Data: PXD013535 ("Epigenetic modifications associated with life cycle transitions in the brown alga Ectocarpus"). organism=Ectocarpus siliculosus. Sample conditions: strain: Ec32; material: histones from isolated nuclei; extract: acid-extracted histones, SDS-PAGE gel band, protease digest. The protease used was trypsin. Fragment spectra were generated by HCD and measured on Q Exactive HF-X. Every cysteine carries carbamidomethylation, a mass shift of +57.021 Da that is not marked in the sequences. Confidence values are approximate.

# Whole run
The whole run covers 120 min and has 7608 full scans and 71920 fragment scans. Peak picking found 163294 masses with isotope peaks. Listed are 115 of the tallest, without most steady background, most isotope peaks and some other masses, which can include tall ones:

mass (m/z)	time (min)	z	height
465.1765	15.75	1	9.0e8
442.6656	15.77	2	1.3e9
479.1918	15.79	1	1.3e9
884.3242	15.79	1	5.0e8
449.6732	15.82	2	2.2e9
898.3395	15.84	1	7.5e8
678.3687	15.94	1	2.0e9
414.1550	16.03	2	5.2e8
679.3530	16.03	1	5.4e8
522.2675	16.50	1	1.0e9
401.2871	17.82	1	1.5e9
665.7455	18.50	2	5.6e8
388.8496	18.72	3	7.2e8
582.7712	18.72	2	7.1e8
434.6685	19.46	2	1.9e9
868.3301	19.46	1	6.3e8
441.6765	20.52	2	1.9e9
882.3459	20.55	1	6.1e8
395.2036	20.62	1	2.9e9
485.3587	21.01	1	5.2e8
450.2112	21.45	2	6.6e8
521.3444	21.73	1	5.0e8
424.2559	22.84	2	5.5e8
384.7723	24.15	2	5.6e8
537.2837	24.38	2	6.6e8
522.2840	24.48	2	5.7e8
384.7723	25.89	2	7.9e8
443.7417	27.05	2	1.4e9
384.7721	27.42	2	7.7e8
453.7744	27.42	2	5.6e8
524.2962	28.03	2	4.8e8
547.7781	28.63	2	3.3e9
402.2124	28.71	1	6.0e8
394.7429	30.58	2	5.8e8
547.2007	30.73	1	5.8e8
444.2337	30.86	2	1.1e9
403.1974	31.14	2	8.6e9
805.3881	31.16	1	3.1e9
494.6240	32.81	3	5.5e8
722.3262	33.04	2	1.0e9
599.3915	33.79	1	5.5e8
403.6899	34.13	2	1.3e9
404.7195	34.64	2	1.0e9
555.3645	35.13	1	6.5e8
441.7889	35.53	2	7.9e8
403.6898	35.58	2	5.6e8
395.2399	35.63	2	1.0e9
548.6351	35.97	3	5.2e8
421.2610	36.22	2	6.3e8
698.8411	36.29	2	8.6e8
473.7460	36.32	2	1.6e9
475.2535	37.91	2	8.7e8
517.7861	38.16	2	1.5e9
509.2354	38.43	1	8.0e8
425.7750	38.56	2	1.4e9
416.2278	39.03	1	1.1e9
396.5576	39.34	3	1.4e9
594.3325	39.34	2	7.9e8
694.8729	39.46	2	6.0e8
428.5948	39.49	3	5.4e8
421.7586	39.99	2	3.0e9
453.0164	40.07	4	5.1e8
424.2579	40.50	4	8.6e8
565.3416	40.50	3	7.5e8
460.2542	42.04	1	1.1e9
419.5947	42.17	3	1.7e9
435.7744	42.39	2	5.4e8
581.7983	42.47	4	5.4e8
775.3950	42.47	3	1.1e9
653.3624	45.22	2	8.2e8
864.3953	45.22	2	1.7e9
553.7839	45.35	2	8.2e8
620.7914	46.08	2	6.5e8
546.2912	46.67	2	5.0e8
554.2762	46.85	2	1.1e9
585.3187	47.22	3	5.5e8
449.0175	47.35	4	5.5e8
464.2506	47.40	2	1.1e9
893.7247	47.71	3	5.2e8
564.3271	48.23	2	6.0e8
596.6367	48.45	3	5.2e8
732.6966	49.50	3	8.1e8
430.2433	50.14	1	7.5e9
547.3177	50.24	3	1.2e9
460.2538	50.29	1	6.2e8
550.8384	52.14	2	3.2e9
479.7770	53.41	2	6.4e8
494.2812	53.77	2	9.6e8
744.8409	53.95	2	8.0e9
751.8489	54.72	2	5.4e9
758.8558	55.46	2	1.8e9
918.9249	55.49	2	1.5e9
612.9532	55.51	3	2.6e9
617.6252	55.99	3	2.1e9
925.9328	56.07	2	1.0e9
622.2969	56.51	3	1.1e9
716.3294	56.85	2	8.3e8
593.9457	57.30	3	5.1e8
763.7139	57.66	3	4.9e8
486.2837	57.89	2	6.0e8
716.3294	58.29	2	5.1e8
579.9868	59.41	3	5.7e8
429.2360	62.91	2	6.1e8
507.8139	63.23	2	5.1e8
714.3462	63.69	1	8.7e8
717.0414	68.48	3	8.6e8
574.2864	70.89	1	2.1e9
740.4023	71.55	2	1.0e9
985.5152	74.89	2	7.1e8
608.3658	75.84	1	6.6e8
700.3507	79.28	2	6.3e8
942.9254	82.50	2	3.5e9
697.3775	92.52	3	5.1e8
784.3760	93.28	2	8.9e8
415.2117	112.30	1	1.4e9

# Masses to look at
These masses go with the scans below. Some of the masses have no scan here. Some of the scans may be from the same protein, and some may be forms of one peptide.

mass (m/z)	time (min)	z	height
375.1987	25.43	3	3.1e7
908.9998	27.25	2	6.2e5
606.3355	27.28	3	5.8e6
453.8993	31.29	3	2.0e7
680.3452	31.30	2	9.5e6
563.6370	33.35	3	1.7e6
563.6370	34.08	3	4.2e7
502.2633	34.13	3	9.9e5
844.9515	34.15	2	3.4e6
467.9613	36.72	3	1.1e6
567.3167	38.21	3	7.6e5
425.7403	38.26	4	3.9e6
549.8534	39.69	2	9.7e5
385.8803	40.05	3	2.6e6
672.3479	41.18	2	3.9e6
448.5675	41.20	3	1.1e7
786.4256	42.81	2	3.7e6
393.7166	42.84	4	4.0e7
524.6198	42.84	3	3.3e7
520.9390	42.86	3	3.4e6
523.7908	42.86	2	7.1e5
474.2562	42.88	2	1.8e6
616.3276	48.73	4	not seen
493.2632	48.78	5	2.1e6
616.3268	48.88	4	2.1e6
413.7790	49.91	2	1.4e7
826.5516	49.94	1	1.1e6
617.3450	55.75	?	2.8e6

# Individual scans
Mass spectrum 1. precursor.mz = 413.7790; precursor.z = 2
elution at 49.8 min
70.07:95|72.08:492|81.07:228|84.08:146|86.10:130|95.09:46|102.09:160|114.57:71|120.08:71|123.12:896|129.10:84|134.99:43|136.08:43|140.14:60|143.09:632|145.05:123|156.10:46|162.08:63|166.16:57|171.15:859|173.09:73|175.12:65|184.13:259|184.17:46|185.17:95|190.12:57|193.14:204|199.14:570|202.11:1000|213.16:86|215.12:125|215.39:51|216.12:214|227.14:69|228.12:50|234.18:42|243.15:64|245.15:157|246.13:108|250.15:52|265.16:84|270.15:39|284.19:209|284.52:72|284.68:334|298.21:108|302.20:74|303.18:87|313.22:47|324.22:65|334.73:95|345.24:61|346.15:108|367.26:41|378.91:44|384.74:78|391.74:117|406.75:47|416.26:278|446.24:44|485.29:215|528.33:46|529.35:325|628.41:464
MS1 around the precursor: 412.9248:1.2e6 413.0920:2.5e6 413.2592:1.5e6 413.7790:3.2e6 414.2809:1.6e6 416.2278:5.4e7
Peak labels: {"175.12": "y1", "303.18": "y3", "416.26": "y4", "529.35": "y5", "628.41": "y6", "199.14": "b2", "298.21": "b3", "215.12": "y2-NH3", "171.15": "a2", "72.08": "V immonium", "86.10": "L/I immonium"}
Peptide: VVVLLAGR (99%)
Source protein: 60S ribosomal protein L27 (Esi_0016_0132, D7FLL5)

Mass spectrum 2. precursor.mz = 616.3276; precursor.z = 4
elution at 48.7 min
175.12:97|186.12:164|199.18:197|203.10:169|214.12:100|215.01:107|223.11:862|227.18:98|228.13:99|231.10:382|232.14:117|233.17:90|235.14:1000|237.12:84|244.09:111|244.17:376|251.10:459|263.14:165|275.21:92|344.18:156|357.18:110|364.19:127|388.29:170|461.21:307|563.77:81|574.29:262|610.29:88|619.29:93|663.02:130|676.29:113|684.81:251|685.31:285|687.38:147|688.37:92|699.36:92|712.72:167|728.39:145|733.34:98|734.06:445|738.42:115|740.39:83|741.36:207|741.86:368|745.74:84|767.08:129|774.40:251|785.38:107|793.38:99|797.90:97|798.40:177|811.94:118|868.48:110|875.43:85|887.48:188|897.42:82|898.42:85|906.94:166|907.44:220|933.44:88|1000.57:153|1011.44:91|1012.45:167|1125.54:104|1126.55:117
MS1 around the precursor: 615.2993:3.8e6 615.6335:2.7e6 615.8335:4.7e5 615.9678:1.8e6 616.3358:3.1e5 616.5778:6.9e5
Peak labels: {"275.21": "y2", "388.29": "y3", "738.42": "y12 2+", "811.94": "y13 2+", "868.48": "y14 2+", "663.02": "y16 3+", "734.06": "y18 3+", "767.08": "y19 3+", "263.14": "b2", "364.19": "b6 2+", "235.14": "a2"}
Peptide: YVNVNHIM[Oxidation]PTRYQVDIDLKK (85%); or anything else (15%)
Source protein: 60S ribosomal protein L27 (Esi_0016_0132, D7FLL5)

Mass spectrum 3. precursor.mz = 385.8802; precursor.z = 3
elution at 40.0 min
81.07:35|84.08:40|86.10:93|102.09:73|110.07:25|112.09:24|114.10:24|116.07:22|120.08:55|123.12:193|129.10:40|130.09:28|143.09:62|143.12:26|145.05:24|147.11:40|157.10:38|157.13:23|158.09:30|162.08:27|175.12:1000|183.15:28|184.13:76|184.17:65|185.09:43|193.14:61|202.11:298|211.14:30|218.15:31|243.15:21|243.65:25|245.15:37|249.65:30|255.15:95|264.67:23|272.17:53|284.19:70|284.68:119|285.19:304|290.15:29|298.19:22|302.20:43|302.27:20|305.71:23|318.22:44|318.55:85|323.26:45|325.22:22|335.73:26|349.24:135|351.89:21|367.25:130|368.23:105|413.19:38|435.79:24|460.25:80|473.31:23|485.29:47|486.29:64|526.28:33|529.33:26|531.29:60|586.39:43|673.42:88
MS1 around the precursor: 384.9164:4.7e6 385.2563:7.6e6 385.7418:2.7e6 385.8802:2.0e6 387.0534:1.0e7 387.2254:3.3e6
Peak labels: {"175.12": "y1", "290.15": "y2", "460.25": "y4", "531.29": "y5", "413.19": "b4", "526.28": "b5", "158.09": "y1-NH3", "86.10": "L/I immonium", "110.07": "H immonium", "112.09": "R-NH3 immonium", "120.08": "F immonium"}
Peptide: FGHAIVAGIDR (98%)
Source protein: 60S ribosomal protein L27 (Esi_0016_0132, D7FLL5)

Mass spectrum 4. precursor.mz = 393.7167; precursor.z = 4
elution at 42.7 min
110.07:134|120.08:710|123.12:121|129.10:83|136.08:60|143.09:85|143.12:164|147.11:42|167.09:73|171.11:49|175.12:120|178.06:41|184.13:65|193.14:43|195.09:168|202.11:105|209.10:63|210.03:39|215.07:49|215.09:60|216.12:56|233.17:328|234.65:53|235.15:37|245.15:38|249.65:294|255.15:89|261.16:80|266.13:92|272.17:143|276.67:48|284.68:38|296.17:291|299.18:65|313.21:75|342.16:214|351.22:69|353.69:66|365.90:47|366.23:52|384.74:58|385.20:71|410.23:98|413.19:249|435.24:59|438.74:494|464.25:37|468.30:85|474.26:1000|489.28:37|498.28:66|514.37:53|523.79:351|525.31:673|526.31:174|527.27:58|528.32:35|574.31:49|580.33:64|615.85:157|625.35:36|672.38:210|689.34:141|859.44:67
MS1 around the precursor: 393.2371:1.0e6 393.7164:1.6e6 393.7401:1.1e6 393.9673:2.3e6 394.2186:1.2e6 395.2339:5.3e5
Peak labels: {"175.12": "y1", "272.17": "y2", "435.24": "y3", "296.17": "y4 2+", "353.69": "y5 2+", "410.23": "y6 2+", "438.74": "y7 2+", "474.26": "y8 2+", "523.79": "y9 2+", "580.33": "y10 2+", "615.85": "y11 2+", "342.16": "b3", "413.19": "b4", "625.35": "b6", "255.15": "y2-NH3", "574.31": "y4-NH3", "689.34": "y5-NH3", "859.44": "y7-NH3", "143.12": "internal VA-CO", "167.09": "internal GH-CO", "171.11": "internal VA", "195.09": "internal GH", "209.10": "internal HA", "266.13": "internal GHA", "110.07": "H immonium", "120.08": "F immonium", "136.08": "Y immonium"}
Peptide: FGHAIVAGIDRYPR (99%)
Source protein: 60S ribosomal protein L27 (Esi_0016_0132, D7FLL5)

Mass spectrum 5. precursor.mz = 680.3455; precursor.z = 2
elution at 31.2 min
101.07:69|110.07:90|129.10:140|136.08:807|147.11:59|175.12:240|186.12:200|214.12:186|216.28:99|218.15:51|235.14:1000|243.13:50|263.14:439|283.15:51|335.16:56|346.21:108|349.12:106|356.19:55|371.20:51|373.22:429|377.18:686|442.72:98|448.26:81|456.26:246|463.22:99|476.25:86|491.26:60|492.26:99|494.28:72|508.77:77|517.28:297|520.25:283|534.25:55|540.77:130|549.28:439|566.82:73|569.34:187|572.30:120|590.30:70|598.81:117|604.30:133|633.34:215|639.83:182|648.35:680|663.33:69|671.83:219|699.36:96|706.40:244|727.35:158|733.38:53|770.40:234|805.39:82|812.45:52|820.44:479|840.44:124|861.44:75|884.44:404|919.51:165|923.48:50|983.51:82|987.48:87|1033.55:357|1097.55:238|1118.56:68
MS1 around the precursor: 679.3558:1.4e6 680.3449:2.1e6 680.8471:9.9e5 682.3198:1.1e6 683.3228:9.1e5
Peak labels: {"175.12": "y1", "373.22": "y3", "520.25": "y4", "633.34": "y5", "770.40": "y6", "884.44": "y7", "442.72": "y7 2+", "983.51": "y8", "492.26": "y8 2+", "1097.55": "y9", "549.28": "y9 2+", "598.81": "y10 2+", "263.14": "b2", "377.18": "b3", "476.25": "b4", "590.30": "b5", "727.35": "b6", "840.44": "b7", "987.48": "b8", "356.19": "y3-NH3", "456.26": "y4-CH4SO", "569.34": "y5-CH4SO", "706.40": "y6-CH4SO", "820.44": "y7-CH4SO", "919.51": "y8-CH4SO", "1033.55": "y9-CH4SO", "517.28": "y9-CH4SO 2+", "540.77": "y9-NH3 2+", "566.82": "y10-CH4SO 2+", "923.48": "b8-CH4SO", "534.25": "b9-NH3 2+", "235.14": "a2", "448.26": "a4", "699.36": "a6", "648.35": "precursor-CH4SO 2+", "671.83": "precursor-NH3 2+", "186.12": "internal VN-CO", "214.12": "internal VN", "110.07": "H immonium", "136.08": "Y immonium"}
Peptide: YVNVNHIM[Oxidation]PTR (99%)
Source protein: 60S ribosomal protein L27 (Esi_0016_0132, D7FLL5)

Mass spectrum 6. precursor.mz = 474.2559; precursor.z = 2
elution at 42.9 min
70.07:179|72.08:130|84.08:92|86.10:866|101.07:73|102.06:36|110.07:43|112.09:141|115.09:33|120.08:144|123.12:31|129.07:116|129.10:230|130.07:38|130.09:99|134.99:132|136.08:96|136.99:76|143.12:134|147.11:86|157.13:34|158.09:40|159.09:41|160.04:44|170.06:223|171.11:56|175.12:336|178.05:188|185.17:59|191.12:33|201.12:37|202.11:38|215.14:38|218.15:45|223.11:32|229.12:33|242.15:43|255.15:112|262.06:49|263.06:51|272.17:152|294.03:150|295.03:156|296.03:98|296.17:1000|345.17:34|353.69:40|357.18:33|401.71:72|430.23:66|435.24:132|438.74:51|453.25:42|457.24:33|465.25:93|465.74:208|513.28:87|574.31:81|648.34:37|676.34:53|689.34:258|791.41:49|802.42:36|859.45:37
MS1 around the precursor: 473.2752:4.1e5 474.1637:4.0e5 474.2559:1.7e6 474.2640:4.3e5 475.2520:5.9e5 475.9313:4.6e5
Against scan 4, the neutral mass is about 624.34 Da lighter. Recurring here: that scan's y1, y2, y3, y4 2+, y5 2+ and y7 2+.
Peak labels: {"175.12": "y1", "272.17": "y2", "435.24": "y3", "296.17": "y4 2+", "353.69": "y5 2+", "438.74": "y7 2+", "129.07": "b2", "242.15": "b3", "357.18": "b4", "513.28": "b5", "676.34": "b6", "158.09": "y1-NH3", "255.15": "y2-NH3", "574.31": "y4-NH3", "689.34": "y5-NH3", "345.17": "y5-NH3 2+", "802.42": "y6-NH3", "401.71": "y6-NH3 2+", "859.45": "y7-NH3", "430.23": "y7-NH3 2+", "101.07": "a2", "465.25": "precursor-H2O 2+", "465.74": "precursor-NH3 2+", "143.12": "internal GI-CO", "171.11": "internal GI", "201.12": "internal ID-CO", "229.12": "internal ID", "70.07": "P immonium", "86.10": "L/I immonium", "112.09": "R-NH3 immonium", "136.08": "Y immonium"}
Peptide: AGIDRYPR (99%)
Source protein: 60S ribosomal protein L27 (Esi_0016_0132, D7FLL5)

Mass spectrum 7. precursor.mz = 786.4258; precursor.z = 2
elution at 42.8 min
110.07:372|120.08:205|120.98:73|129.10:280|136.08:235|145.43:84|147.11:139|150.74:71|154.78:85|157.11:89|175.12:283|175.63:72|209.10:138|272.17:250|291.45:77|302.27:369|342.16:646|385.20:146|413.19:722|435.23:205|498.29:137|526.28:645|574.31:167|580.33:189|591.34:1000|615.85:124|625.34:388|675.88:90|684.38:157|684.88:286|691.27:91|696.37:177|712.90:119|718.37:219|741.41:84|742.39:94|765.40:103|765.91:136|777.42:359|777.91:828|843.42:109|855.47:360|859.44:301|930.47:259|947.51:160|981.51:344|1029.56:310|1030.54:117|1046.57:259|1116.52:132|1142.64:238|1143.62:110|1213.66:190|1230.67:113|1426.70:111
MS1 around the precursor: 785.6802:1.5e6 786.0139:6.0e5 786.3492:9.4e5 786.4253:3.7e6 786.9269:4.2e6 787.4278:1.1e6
Same neutral mass as scan 4, at another charge and at about the same time. Recurring here: scan 4's b3, b4, b6, y1, y2, y3, y10 2+ and y11 2+.
Peak labels: {"175.12": "y1", "272.17": "y2", "435.23": "y3", "591.34": "y4", "947.51": "y8", "1046.57": "y9", "580.33": "y10 2+", "615.85": "y11 2+", "684.38": "y12 2+", "712.90": "y13 2+", "342.16": "b3", "413.19": "b4", "526.28": "b5", "625.34": "b6", "696.37": "b7", "981.51": "b10", "157.11": "y1-H2O", "574.31": "y4-NH3", "859.44": "y7-NH3", "930.47": "y8-NH3", "1029.56": "y9-NH3", "1142.64": "y10-NH3", "1213.66": "y11-NH3", "675.88": "y12-NH3 2+", "385.20": "a4", "498.29": "a5", "777.42": "precursor-H2O 2+", "777.91": "precursor-NH3 2+", "209.10": "internal HA", "110.07": "H immonium", "120.08": "F immonium", "136.08": "Y immonium"}
Peptide: FGHAIVAGIDRYPR (99%)
Source protein: 60S ribosomal protein L27 (Esi_0016_0132, D7FLL5)

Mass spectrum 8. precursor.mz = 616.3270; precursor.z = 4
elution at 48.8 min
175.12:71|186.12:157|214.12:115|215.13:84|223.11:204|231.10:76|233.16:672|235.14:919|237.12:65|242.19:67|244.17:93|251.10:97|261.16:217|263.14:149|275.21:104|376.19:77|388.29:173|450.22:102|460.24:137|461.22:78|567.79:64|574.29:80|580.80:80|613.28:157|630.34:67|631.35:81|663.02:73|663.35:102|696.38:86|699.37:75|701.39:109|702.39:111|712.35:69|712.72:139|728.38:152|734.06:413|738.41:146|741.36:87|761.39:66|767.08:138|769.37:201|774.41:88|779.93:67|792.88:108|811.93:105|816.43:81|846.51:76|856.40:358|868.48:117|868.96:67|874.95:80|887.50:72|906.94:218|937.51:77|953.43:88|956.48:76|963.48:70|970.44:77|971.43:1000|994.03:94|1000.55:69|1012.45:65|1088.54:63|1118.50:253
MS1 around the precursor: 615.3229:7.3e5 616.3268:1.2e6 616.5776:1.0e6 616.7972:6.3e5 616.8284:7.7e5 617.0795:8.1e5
The same precursor as scan 2 and at about the same time. The peaks in common include scan 2's y2, y3, y12 2+, y13 2+, y14 2+, y16 3+, y18 3+ and y19 3+.
Peak labels: {"275.21": "y2", "388.29": "y3", "738.41": "y12 2+", "811.93": "y13 2+", "868.48": "y14 2+", "994.03": "y16 2+", "663.02": "y16 3+", "734.06": "y18 3+", "767.08": "y19 3+", "263.14": "b2", "779.93": "y13-CH4SO 2+", "970.44": "b8-NH3", "235.14": "a2"}
Peptide: YVNVNHIM[Oxidation]PTRYQVDIDLKK (90%)
Source protein: 60S ribosomal protein L27 (Esi_0016_0132, D7FLL5)

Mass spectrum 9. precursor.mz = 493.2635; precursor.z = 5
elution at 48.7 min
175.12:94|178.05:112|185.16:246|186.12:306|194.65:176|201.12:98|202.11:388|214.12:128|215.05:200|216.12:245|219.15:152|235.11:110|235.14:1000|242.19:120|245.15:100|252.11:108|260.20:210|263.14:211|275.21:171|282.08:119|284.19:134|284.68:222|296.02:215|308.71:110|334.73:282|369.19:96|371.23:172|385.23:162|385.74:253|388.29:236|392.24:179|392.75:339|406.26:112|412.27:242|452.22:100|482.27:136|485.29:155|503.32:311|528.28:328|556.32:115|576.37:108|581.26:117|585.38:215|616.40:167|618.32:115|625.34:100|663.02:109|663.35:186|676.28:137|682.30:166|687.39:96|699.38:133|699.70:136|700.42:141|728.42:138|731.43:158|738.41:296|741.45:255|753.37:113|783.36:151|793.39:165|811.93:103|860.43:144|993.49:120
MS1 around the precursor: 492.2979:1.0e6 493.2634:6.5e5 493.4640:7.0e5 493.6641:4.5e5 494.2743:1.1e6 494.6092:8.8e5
Same neutral mass as scan 2, in a different charge state and at about the same time. Recurring here: scan 2's b2, y2, y3, y12 2+, y13 2+ and y16 3+.
Peak labels: {"275.21": "y2", "388.29": "y3", "194.65": "y3 2+", "503.32": "y4", "616.40": "y5", "308.71": "y5 2+", "731.43": "y6", "738.41": "y12 2+", "811.93": "y13 2+", "663.02": "y16 3+", "263.14": "b2", "235.14": "a2", "663.35": "y16 3+ isotope"}
Peptide: YVNVNHIM[Oxidation]PTRYQVDIDLKK (90%)
Source protein: 60S ribosomal protein L27 (Esi_0016_0132, D7FLL5)

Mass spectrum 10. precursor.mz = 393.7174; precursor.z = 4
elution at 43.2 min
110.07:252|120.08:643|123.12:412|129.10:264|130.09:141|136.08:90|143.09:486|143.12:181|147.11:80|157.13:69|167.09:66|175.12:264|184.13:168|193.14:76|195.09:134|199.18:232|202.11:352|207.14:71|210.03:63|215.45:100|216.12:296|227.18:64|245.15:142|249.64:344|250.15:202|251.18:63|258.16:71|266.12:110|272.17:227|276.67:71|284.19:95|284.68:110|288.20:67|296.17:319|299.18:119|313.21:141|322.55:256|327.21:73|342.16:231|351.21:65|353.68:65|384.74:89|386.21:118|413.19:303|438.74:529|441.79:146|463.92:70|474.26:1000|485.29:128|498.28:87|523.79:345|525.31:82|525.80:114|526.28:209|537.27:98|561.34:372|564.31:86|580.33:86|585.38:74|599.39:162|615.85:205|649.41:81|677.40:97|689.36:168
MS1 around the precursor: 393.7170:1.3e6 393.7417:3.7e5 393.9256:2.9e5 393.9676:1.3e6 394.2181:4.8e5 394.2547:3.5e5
Same precursor as scan 4. Recurring here: that scan's y2, y4 2+, y5 2+, y7 2+, y8 2+, y9 2+, y10 2+ and y11 2+.
Peak labels: {"175.12": "y1", "272.17": "y2", "296.17": "y4 2+", "353.68": "y5 2+", "438.74": "y7 2+", "474.26": "y8 2+", "523.79": "y9 2+", "580.33": "y10 2+", "615.85": "y11 2+", "342.16": "b3", "413.19": "b4", "526.28": "b5", "498.28": "a5", "266.12": "internal GHA", "110.07": "H immonium", "120.08": "F immonium", "136.08": "Y immonium"}
Peptide: FGHAIVAGIDRYPR (99%)
Source protein: 60S ribosomal protein L27 (Esi_0016_0132, D7FLL5)

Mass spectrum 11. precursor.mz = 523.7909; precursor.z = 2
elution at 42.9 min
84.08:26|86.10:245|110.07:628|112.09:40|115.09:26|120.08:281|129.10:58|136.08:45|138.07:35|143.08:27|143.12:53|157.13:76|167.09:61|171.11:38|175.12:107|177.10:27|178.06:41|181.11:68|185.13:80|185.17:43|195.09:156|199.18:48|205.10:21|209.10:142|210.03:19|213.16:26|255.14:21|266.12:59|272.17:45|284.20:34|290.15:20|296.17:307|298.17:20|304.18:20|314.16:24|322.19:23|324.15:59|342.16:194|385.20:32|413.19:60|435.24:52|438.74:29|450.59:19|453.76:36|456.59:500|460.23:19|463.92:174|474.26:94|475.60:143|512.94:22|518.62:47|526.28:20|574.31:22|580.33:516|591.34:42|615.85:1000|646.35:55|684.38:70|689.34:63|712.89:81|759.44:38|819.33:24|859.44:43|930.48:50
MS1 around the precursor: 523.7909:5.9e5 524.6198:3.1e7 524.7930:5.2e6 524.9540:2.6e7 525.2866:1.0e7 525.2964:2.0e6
Relative to scan 6, this peptide measures about 99.07 Da heavier. The two peak together, so the shorter may have broken off the longer in the ion source. Recurring here: scan 6's y1, y2, y3, y4 2+ and y7 2+.
Peak labels: {"175.12": "y1", "272.17": "y2", "435.24": "y3", "591.34": "y4", "296.17": "y4 2+", "438.74": "y7 2+", "474.26": "y8 2+", "171.11": "b2", "255.14": "y2-NH3", "574.31": "y4-NH3", "689.34": "y5-NH3", "859.44": "y7-NH3", "930.48": "y8-NH3", "298.17": "b6-NH3 2+", "143.12": "a2", "86.10": "L/I immonium", "112.09": "R-NH3 immonium", "136.08": "Y immonium"}
Peptide: VAGIDRYPR (99%)
Source protein: 60S ribosomal protein L27 (Esi_0016_0132, D7FLL5)

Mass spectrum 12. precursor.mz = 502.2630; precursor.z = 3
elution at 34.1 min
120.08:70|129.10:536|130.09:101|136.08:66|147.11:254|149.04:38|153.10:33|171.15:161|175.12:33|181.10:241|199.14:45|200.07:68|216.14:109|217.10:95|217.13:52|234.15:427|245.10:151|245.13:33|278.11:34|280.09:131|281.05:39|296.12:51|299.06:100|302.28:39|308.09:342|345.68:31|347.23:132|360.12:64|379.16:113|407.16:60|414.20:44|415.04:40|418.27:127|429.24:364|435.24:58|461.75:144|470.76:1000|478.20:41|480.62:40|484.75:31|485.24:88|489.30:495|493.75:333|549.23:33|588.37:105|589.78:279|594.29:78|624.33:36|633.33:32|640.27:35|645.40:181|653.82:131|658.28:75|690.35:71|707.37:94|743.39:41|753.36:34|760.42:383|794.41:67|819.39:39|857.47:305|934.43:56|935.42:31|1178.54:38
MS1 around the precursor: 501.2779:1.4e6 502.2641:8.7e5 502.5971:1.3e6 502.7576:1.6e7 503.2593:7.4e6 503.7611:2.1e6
Peak labels: {"147.11": "y1", "633.33": "y5", "690.35": "y6", "345.68": "y6 2+", "819.39": "y7", "934.43": "y8", "1178.54": "y10", "589.78": "y10 2+", "653.82": "y11 2+", "199.14": "b2", "129.10": "y1-H2O", "130.09": "y1-NH3", "171.15": "a2", "120.08": "F immonium"}
Peptide: VVKPFDEGSENRK (99%)
Source protein: 60S ribosomal protein L27 (Esi_0016_0132, D7FLL5)

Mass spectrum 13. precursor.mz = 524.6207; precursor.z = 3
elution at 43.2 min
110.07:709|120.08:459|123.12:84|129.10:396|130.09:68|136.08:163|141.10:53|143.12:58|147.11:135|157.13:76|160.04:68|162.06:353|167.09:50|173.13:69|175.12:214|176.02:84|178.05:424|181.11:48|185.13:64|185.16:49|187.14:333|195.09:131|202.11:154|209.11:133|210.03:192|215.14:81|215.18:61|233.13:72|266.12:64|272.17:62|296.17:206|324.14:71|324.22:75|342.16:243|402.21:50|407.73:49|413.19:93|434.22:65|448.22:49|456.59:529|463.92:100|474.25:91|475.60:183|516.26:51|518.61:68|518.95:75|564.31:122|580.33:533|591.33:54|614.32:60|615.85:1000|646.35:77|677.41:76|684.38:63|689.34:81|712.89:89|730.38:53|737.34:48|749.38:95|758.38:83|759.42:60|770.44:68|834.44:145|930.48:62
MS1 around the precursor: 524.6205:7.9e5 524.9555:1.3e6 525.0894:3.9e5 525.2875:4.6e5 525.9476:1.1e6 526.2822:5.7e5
The same neutral mass as scan 10, in a different charge state and at about the same time. Shared peaks include scan 10's b3, b4, y1, y2, y4 2+, y8 2+, y10 2+ and y11 2+.
Peak labels: {"175.12": "y1", "272.17": "y2", "591.33": "y4", "296.17": "y4 2+", "474.25": "y8 2+", "580.33": "y10 2+", "615.85": "y11 2+", "684.38": "y12 2+", "456.59": "y12 3+", "712.89": "y13 2+", "475.60": "y13 3+", "342.16": "b3", "413.19": "b4", "689.34": "y5-NH3", "930.48": "y8-NH3", "324.14": "b3-H2O", "518.61": "precursor-H2O 3+", "518.95": "precursor-NH3 3+", "157.13": "internal AI-CO", "167.09": "internal GH-CO", "181.11": "internal HA-CO", "185.13": "internal AI", "195.09": "internal GH", "209.11": "internal HA", "266.12": "internal GHA", "110.07": "H immonium", "120.08": "F immonium", "136.08": "Y immonium"}
Peptide: FGHAIVAGIDRYPR (99%)
Source protein: 60S ribosomal protein L27 (Esi_0016_0132, D7FLL5)

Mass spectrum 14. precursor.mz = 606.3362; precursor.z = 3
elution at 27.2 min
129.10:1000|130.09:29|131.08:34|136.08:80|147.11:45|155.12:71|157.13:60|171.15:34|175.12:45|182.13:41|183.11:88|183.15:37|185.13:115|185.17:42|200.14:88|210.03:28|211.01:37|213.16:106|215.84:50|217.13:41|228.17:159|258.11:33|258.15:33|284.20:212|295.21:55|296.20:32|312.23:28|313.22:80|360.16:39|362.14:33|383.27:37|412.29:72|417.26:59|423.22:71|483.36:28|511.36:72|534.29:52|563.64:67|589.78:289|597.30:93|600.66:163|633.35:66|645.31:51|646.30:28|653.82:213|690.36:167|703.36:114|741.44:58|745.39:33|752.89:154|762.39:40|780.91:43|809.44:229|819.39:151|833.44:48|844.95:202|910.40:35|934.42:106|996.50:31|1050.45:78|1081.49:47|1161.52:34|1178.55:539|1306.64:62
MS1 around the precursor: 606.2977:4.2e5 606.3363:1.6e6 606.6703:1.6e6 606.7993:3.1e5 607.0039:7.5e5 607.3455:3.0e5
Relative to scan 12, this peptide measures about 312.22 Da heavier. Recurring here: scan 12's y1, y6, y7, y8, y10, y10 2+ and y11 2+. Moved by the same mass: scan 12's b2 to 511.36 (b5 here).
Peak labels: {"147.11": "y1", "417.26": "y3", "690.36": "y6", "819.39": "y7", "934.42": "y8", "1081.49": "y9", "1178.55": "y10", "589.78": "y10 2+", "1306.64": "y11", "653.82": "y11 2+", "703.36": "y12 2+", "752.89": "y13 2+", "809.44": "y14 2+", "844.95": "y15 2+", "563.64": "y15 3+", "200.14": "b2", "313.22": "b3", "412.29": "b4", "511.36": "b5", "129.10": "y1-H2O", "130.09": "y1-NH3", "1161.52": "y10-NH3", "645.31": "y11-NH3 2+", "182.13": "b2-H2O", "183.11": "b2-NH3", "295.21": "b3-H2O", "296.20": "b3-NH3", "483.36": "a5", "600.66": "precursor-NH3 3+", "157.13": "internal AI-CO", "185.13": "internal AI", "185.17": "internal IV-CO", "213.16": "internal IV", "228.17": "internal VK", "284.20": "internal AIV", "312.23": "internal IVV", "360.16": "internal PFD", "383.27": "internal AIVV"}
Peptide: KAIVVKPFDEGSENRK (99%)
Source protein: 60S ribosomal protein L27 (Esi_0016_0132, D7FLL5)

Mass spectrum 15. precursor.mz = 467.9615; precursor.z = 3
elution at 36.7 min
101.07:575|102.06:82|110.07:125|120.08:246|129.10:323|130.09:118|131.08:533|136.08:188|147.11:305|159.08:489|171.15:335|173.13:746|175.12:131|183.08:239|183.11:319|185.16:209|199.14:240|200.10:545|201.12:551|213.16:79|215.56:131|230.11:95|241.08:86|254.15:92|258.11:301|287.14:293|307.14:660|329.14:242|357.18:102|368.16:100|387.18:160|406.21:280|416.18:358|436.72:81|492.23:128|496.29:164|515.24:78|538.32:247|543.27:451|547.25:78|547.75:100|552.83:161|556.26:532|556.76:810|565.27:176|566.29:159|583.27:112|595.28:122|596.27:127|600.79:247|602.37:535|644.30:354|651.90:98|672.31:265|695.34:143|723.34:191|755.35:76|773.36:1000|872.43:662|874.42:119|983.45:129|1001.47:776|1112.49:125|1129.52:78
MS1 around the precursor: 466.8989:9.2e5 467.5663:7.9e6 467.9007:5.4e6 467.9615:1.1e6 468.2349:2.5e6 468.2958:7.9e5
Peak labels: {"147.11": "y1", "496.29": "y9 2+", "552.83": "y10 2+", "602.37": "y11 2+", "651.90": "y12 2+", "199.14": "b2", "129.10": "y1-H2O", "130.09": "y1-NH3", "171.15": "a2", "136.08": "Y immonium"}
Peptide: VVVLLAGRYAGRK (90%)
Source protein: 60S ribosomal protein L27 (Esi_0016_0132, D7FLL5)
Likely also present: ISAQEVTEHVCK, 3+, precursor 467.57. Ions: b2 201.12, y2 307.14, y3 406.21, y4 543.27, y5 672.31, y6 773.36, y7 872.43, y8 1001.47

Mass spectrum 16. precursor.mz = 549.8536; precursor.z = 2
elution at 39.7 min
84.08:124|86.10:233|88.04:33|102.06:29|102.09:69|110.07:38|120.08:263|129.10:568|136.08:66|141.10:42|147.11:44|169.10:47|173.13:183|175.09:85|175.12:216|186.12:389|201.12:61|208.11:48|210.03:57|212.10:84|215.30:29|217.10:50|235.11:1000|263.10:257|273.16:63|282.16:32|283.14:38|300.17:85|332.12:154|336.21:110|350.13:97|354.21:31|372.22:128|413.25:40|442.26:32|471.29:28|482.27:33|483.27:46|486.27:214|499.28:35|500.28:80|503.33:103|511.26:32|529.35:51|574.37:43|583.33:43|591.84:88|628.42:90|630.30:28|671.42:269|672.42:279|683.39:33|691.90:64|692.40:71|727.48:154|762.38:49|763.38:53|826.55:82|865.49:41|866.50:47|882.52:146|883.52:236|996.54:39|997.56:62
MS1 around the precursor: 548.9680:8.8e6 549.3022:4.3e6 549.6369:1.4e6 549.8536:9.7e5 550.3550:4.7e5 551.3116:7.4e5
Compared with scan 1, this peptide measures about 272.15 Da heavier. Recurring here: scan 1's y1, y5 and y6. Moved by the same mass: that scan's b2 to 471.29 (b5 here).
Peak labels: {"175.12": "y1", "529.35": "y5", "628.42": "y6", "727.48": "y7", "826.55": "y8", "273.16": "b3", "372.22": "b4", "471.29": "b5", "354.21": "b4-H2O", "84.08": "K-NH3 immonium", "86.10": "L/I immonium"}
Peptide: SGKVVVLLAGR (90%)
Source protein: 60S ribosomal protein L27 (Esi_0016_0132, D7FLL5)

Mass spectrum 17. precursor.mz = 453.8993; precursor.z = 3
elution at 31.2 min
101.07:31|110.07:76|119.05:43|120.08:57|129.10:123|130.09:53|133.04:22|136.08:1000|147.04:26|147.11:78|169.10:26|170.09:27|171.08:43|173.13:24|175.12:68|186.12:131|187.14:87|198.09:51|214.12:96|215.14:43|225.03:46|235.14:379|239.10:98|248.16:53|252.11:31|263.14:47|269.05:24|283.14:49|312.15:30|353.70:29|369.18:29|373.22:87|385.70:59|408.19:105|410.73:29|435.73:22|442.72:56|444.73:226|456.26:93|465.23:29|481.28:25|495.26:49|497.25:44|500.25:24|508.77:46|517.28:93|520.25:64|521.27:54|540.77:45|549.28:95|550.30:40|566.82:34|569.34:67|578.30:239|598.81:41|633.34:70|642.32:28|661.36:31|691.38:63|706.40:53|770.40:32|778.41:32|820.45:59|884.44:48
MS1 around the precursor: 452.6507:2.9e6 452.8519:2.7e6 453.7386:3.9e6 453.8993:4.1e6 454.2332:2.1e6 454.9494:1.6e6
Same neutral mass as scan 5, in a different charge state and at about the same time. Recurring here: that scan's y3, y4, y5, y6, y7, y7 2+, y9 2+ and y10 2+.
Peak labels: {"175.12": "y1", "373.22": "y3", "520.25": "y4", "633.34": "y5", "770.40": "y6", "385.70": "y6 2+", "884.44": "y7", "442.72": "y7 2+", "549.28": "y9 2+", "598.81": "y10 2+", "263.14": "b2", "456.26": "y4-CH4SO", "569.34": "y5-CH4SO", "706.40": "y6-CH4SO", "353.70": "y6-CH4SO 2+", "820.45": "y7-CH4SO", "410.73": "y7-CH4SO 2+", "517.28": "y9-CH4SO 2+", "540.77": "y9-NH3 2+", "566.82": "y10-CH4SO 2+", "235.14": "a2", "186.12": "internal VN-CO", "214.12": "internal VN", "252.11": "internal NH", "110.07": "H immonium", "136.08": "Y immonium"}
Peptide: YVNVNHIM[Oxidation]PTR (99%)
Source protein: 60S ribosomal protein L27 (Esi_0016_0132, D7FLL5)

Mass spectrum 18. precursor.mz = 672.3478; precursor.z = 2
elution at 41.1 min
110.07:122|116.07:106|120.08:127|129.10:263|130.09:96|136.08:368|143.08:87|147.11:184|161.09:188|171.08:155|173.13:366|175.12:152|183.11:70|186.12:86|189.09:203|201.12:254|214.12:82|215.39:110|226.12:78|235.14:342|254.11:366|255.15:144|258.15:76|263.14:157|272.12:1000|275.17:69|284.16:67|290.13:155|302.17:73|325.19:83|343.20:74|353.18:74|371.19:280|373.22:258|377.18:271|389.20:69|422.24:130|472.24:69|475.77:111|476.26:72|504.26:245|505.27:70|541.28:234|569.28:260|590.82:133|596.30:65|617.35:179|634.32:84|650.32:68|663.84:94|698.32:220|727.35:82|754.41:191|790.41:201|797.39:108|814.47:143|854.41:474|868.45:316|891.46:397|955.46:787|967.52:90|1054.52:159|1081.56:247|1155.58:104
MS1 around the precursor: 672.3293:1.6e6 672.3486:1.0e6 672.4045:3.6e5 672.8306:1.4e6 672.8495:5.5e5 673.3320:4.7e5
Compared with scan 17, this peptide measures about 16.00 Da lighter. Shared peaks include scan 17's b2, y1 and y3. Moved by the same mass, divided by the ion's charge: scan 17's y4 to 504.26, y5 to 617.35, y6 to 754.41, y7 to 868.45, y9 2+ to 541.28.
Peak labels: {"175.12": "y1", "373.22": "y3", "504.26": "y4", "617.35": "y5", "754.41": "y6", "868.45": "y7", "967.52": "y8", "1081.56": "y9", "541.28": "y9 2+", "590.82": "y10 2+", "263.14": "b2", "377.18": "b3", "727.35": "b6", "235.14": "a2", "663.84": "precursor-NH3 2+", "110.07": "H immonium", "136.08": "Y immonium"}
Peptide: YVNVNHIMPTR (99%)
Source protein: 60S ribosomal protein L27 (Esi_0016_0132, D7FLL5)
Likely also present: STTVTGVEM[Oxidation]FQK, 2+, precursor 672.33. Ions: y1 147.11, b2 189.09, y2 275.17, b3 290.13, b4 389.20, y3 422.24, y4 569.28, y5 698.32, y6 797.39, y7 854.41, y8 955.46, y9 1054.52, y10 1155.58

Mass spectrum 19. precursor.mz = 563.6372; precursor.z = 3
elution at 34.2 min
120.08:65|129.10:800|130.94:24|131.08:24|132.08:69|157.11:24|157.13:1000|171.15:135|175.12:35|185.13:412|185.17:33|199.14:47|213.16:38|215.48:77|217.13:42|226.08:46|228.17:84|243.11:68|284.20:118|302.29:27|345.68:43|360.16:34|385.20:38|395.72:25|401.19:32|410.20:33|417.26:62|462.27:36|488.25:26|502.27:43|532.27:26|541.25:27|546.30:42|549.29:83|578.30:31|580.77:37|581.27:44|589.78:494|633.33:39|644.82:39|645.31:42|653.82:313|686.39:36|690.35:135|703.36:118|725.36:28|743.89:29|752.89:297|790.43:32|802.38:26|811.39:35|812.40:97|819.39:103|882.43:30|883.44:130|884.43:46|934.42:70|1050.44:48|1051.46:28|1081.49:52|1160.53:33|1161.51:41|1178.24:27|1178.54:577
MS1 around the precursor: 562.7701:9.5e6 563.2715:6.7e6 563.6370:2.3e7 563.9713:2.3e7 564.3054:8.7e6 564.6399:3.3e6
Against scan 14, this peptide measures about 128.10 Da lighter. The peaks in common include that scan's y7, y8, y9, y10, y10 2+, y11 2+, y12 2+ and y13 2+. Moved by the same mass: that scan's b3 to 185.13 (b2 here), b4 to 284.20 (b3 here).
Peak labels: {"417.26": "y3", "546.30": "y4", "633.33": "y5", "690.35": "y6", "345.68": "y6 2+", "819.39": "y7", "410.20": "y7 2+", "934.42": "y8", "1081.49": "y9", "541.25": "y9 2+", "1178.54": "y10", "589.78": "y10 2+", "653.82": "y11 2+", "703.36": "y12 2+", "752.89": "y13 2+", "502.27": "y13 3+", "185.13": "b2", "284.20": "b3", "129.10": "y1-H2O", "802.38": "y7-NH3", "401.19": "y7-H2O 2+", "1160.53": "y10-H2O", "1161.51": "y10-NH3", "580.77": "y10-H2O 2+", "581.27": "y10-NH3 2+", "644.82": "y11-H2O 2+", "645.31": "y11-NH3 2+", "743.89": "y13-H2O 2+", "157.13": "a2", "171.15": "internal VV-CO", "185.17": "internal IV-CO", "199.14": "internal VV", "213.16": "internal IV", "228.17": "internal VK", "360.16": "internal PFD", "488.25": "internal KPFD", "120.08": "F immonium"}
Peptide: AIVVKPFDEGSENRK (99%)
Source protein: 60S ribosomal protein L27 (Esi_0016_0132, D7FLL5)

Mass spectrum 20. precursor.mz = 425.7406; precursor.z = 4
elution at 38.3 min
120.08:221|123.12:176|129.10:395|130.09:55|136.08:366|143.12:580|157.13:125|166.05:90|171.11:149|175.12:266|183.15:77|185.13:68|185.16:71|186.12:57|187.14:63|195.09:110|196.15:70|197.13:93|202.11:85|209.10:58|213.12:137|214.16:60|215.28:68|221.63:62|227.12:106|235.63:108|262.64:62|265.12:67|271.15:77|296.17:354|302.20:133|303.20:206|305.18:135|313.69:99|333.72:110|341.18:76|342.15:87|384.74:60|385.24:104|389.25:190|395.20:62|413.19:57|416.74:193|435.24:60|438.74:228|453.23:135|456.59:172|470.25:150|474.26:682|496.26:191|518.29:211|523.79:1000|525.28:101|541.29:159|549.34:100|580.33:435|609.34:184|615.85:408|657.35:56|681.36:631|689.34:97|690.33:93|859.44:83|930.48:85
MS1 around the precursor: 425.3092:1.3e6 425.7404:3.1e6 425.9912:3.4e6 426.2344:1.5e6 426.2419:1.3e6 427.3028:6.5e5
Relative to scan 10, the neutral mass is about 128.09 Da heavier. Recurring here: that scan's y1, y4 2+, y7 2+, y8 2+, y9 2+, y10 2+ and y11 2+. Shifted by that mass: scan 10's b3 to 470.25 (b4 here), b4 to 541.29 (b5 here).
Peak labels: {"175.12": "y1", "435.24": "y3", "296.17": "y4 2+", "438.74": "y7 2+", "474.26": "y8 2+", "523.79": "y9 2+", "580.33": "y10 2+", "615.85": "y11 2+", "456.59": "y12 3+", "470.25": "b4", "235.63": "b4 2+", "541.29": "b5", "271.15": "b5 2+", "689.34": "y5-NH3", "859.44": "y7-NH3", "930.48": "y8-NH3", "453.23": "b4-NH3", "227.12": "b4-NH3 2+", "262.64": "b5-NH3 2+", "143.12": "internal VA-CO", "157.13": "internal AI-CO", "171.11": "internal VA", "185.13": "internal AI", "195.09": "internal GH", "209.10": "internal HA", "342.15": "internal FGH", "413.19": "internal FGHA", "120.08": "F immonium", "136.08": "Y immonium"}
Peptide: KFGHAIVAGIDRYPR (99%)
Source protein: 60S ribosomal protein L27 (Esi_0016_0132, D7FLL5)

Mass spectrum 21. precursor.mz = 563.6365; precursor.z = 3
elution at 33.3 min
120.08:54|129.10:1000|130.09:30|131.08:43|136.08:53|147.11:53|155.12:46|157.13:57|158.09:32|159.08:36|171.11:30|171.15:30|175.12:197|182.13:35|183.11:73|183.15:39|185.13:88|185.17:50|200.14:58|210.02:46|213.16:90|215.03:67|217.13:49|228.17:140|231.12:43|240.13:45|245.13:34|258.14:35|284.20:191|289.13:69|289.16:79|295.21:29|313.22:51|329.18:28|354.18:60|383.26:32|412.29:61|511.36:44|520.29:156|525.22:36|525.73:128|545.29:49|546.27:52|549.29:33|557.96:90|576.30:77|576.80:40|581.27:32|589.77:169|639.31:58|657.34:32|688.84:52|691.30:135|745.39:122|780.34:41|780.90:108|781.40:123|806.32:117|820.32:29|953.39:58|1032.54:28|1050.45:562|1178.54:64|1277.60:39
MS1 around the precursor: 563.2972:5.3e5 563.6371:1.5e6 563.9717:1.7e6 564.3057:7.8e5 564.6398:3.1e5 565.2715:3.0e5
Against scan 14, this peptide measures about 128.10 Da lighter. Recurring here: scan 14's b2, b3, b4 and b5. Moved by the same mass: that scan's y3 to 289.16 (y2 here), y7 to 691.30 (y6 here), y8 to 806.32 (y7 here), y9 to 953.39 (y8 here), y10 to 1050.45 (y9 here).
Peak labels: {"175.12": "y1", "289.16": "y2", "691.30": "y6", "806.32": "y7", "953.39": "y8", "1050.45": "y9", "525.73": "y9 2+", "1178.54": "y10", "589.77": "y10 2+", "1277.60": "y11", "639.31": "y11 2+", "688.84": "y12 2+", "745.39": "y13 2+", "780.90": "y14 2+", "200.14": "b2", "313.22": "b3", "412.29": "b4", "511.36": "b5", "158.09": "y1-NH3", "581.27": "y10-NH3 2+", "182.13": "b2-H2O", "183.11": "b2-NH3", "295.21": "b3-H2O", "557.96": "precursor-NH3 3+", "157.13": "internal AI-CO", "185.13": "internal AI", "185.17": "internal IV-CO", "213.16": "internal IV", "217.13": "internal PF-CO", "228.17": "internal VK", "245.13": "internal PF", "284.20": "internal AIV", "383.26": "internal AIVV", "120.08": "F immonium", "781.40": "y14 2+ isotope"}
Peptide: KAIVVKPFDEGSENR (99%)
Source protein: 60S ribosomal protein L27 (Esi_0016_0132, D7FLL5)

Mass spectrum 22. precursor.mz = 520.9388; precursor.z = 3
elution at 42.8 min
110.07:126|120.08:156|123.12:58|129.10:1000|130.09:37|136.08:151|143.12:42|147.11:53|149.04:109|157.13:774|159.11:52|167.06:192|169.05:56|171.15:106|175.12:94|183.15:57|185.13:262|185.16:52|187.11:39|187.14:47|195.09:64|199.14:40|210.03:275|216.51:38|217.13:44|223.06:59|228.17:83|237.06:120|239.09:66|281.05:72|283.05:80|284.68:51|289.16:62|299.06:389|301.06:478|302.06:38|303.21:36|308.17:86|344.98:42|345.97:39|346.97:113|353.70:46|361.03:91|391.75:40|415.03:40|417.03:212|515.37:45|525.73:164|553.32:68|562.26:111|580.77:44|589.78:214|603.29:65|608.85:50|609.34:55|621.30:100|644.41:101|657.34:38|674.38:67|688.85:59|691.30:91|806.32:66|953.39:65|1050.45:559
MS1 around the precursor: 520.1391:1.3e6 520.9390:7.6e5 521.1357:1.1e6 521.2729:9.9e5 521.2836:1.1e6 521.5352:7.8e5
Against scan 21, this peptide measures about 128.09 Da lighter. Shared peaks include scan 21's y2, y6, y7, y8, y9, y9 2+, y10 2+ and y12 2+. Shifted by that mass: scan 21's b3 to 185.13 (b2 here).
Peak labels: {"175.12": "y1", "289.16": "y2", "562.26": "y5", "691.30": "y6", "806.32": "y7", "953.39": "y8", "1050.45": "y9", "525.73": "y9 2+", "589.78": "y10 2+", "688.85": "y12 2+", "185.13": "b2", "580.77": "y10-H2O 2+", "157.13": "a2", "120.08": "F immonium"}
Peptide: AIVVKPFDEGSENR (99%)
Source protein: 60S ribosomal protein L27 (Esi_0016_0132, D7FLL5)

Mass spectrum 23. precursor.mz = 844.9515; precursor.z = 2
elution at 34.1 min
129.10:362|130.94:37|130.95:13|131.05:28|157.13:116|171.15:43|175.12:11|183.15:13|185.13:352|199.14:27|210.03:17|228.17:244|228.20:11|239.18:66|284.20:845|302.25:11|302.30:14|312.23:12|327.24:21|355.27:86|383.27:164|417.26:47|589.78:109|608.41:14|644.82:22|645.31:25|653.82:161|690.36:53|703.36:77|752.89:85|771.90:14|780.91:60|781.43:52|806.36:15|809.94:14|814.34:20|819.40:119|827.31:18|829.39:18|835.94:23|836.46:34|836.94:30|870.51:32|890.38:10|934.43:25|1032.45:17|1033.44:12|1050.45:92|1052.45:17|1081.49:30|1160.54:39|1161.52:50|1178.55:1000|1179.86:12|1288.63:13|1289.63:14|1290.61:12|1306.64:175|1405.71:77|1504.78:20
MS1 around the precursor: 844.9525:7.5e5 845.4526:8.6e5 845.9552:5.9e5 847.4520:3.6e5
The same neutral mass as scan 19, at another charge and at about the same time. Recurring here: scan 19's y7, y8, y9, y10, y10 2+, y11 2+, y12 2+ and y13 2+.
Peak labels: {"417.26": "y3", "690.36": "y6", "819.40": "y7", "934.43": "y8", "1081.49": "y9", "1178.55": "y10", "589.78": "y10 2+", "1306.64": "y11", "653.82": "y11 2+", "1405.71": "y12", "703.36": "y12 2+", "1504.78": "y13", "752.89": "y13 2+", "185.13": "b2", "284.20": "b3", "383.27": "b4", "608.41": "b6", "870.51": "b8", "771.90": "b14 2+", "129.10": "y1-H2O", "1160.54": "y10-H2O", "1161.52": "y10-NH3", "1288.63": "y11-H2O", "644.82": "y11-H2O 2+", "645.31": "y11-NH3 2+", "157.13": "a2", "355.27": "a4", "835.94": "precursor-H2O 2+", "171.15": "internal VV-CO", "199.14": "internal VV", "228.17": "internal VK", "312.23": "internal IVV", "327.24": "internal VVK", "1289.63": "y11-H2O isotope"}
Peptide: AIVVKPFDEGSENRK (99%)
Source protein: 60S ribosomal protein L27 (Esi_0016_0132, D7FLL5)

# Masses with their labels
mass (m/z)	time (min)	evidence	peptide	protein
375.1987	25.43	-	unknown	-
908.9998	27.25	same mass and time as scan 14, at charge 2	KAIVVKPFDEGSENRK	60S ribosomal protein L27 (D7FLL5)
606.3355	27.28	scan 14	KAIVVKPFDEGSENRK	60S ribosomal protein L27 (D7FLL5)
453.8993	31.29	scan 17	YVNVNHIM[Oxidation]PTR	60S ribosomal protein L27 (D7FLL5)
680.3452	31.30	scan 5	YVNVNHIM[Oxidation]PTR	60S ribosomal protein L27 (D7FLL5)
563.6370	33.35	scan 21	KAIVVKPFDEGSENR	60S ribosomal protein L27 (D7FLL5)
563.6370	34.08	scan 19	AIVVKPFDEGSENRK	60S ribosomal protein L27 (D7FLL5)
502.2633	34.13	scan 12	VVKPFDEGSENRK	60S ribosomal protein L27 (D7FLL5)
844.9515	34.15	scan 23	AIVVKPFDEGSENRK	60S ribosomal protein L27 (D7FLL5)
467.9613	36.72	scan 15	VVVLLAGRYAGRK	60S ribosomal protein L27 (D7FLL5)
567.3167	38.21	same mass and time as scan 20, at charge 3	KFGHAIVAGIDRYPR	60S ribosomal protein L27 (D7FLL5)
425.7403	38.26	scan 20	KFGHAIVAGIDRYPR	60S ribosomal protein L27 (D7FLL5)
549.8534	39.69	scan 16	SGKVVVLLAGR	60S ribosomal protein L27 (D7FLL5)
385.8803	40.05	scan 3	FGHAIVAGIDR	60S ribosomal protein L27 (D7FLL5)
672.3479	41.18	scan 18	YVNVNHIMPTR	60S ribosomal protein L27 (D7FLL5)
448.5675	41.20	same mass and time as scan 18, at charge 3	YVNVNHIMPTR	60S ribosomal protein L27 (D7FLL5)
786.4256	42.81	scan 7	FGHAIVAGIDRYPR	60S ribosomal protein L27 (D7FLL5)
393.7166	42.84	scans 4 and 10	FGHAIVAGIDRYPR	60S ribosomal protein L27 (D7FLL5)
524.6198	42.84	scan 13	FGHAIVAGIDRYPR	60S ribosomal protein L27 (D7FLL5)
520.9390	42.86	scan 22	AIVVKPFDEGSENR	60S ribosomal protein L27 (D7FLL5)
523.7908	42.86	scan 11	VAGIDRYPR	60S ribosomal protein L27 (D7FLL5)
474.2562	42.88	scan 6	AGIDRYPR	60S ribosomal protein L27 (D7FLL5)
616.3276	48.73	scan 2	YVNVNHIM[Oxidation]PTRYQVDIDLKK	60S ribosomal protein L27 (D7FLL5)
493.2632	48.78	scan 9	YVNVNHIM[Oxidation]PTRYQVDIDLKK	60S ribosomal protein L27 (D7FLL5)
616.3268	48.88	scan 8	YVNVNHIM[Oxidation]PTRYQVDIDLKK	60S ribosomal protein L27 (D7FLL5)
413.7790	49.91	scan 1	VVVLLAGR	60S ribosomal protein L27 (D7FLL5)
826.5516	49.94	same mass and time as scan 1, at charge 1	VVVLLAGR	60S ribosomal protein L27 (D7FLL5)
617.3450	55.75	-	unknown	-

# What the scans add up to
- Scans 1, 2, 3, 4, 5, 6, 7, 8, 9, 10, 11, 12, 13, 14, 15, 16, 17, 18, 19, 20, 21, 22 and 23: 15 peptides of 60S ribosomal protein L27 (Esi_0016_0132, D7FLL5). These scans cover residues 26-70 and 93-112 of its 162 residues.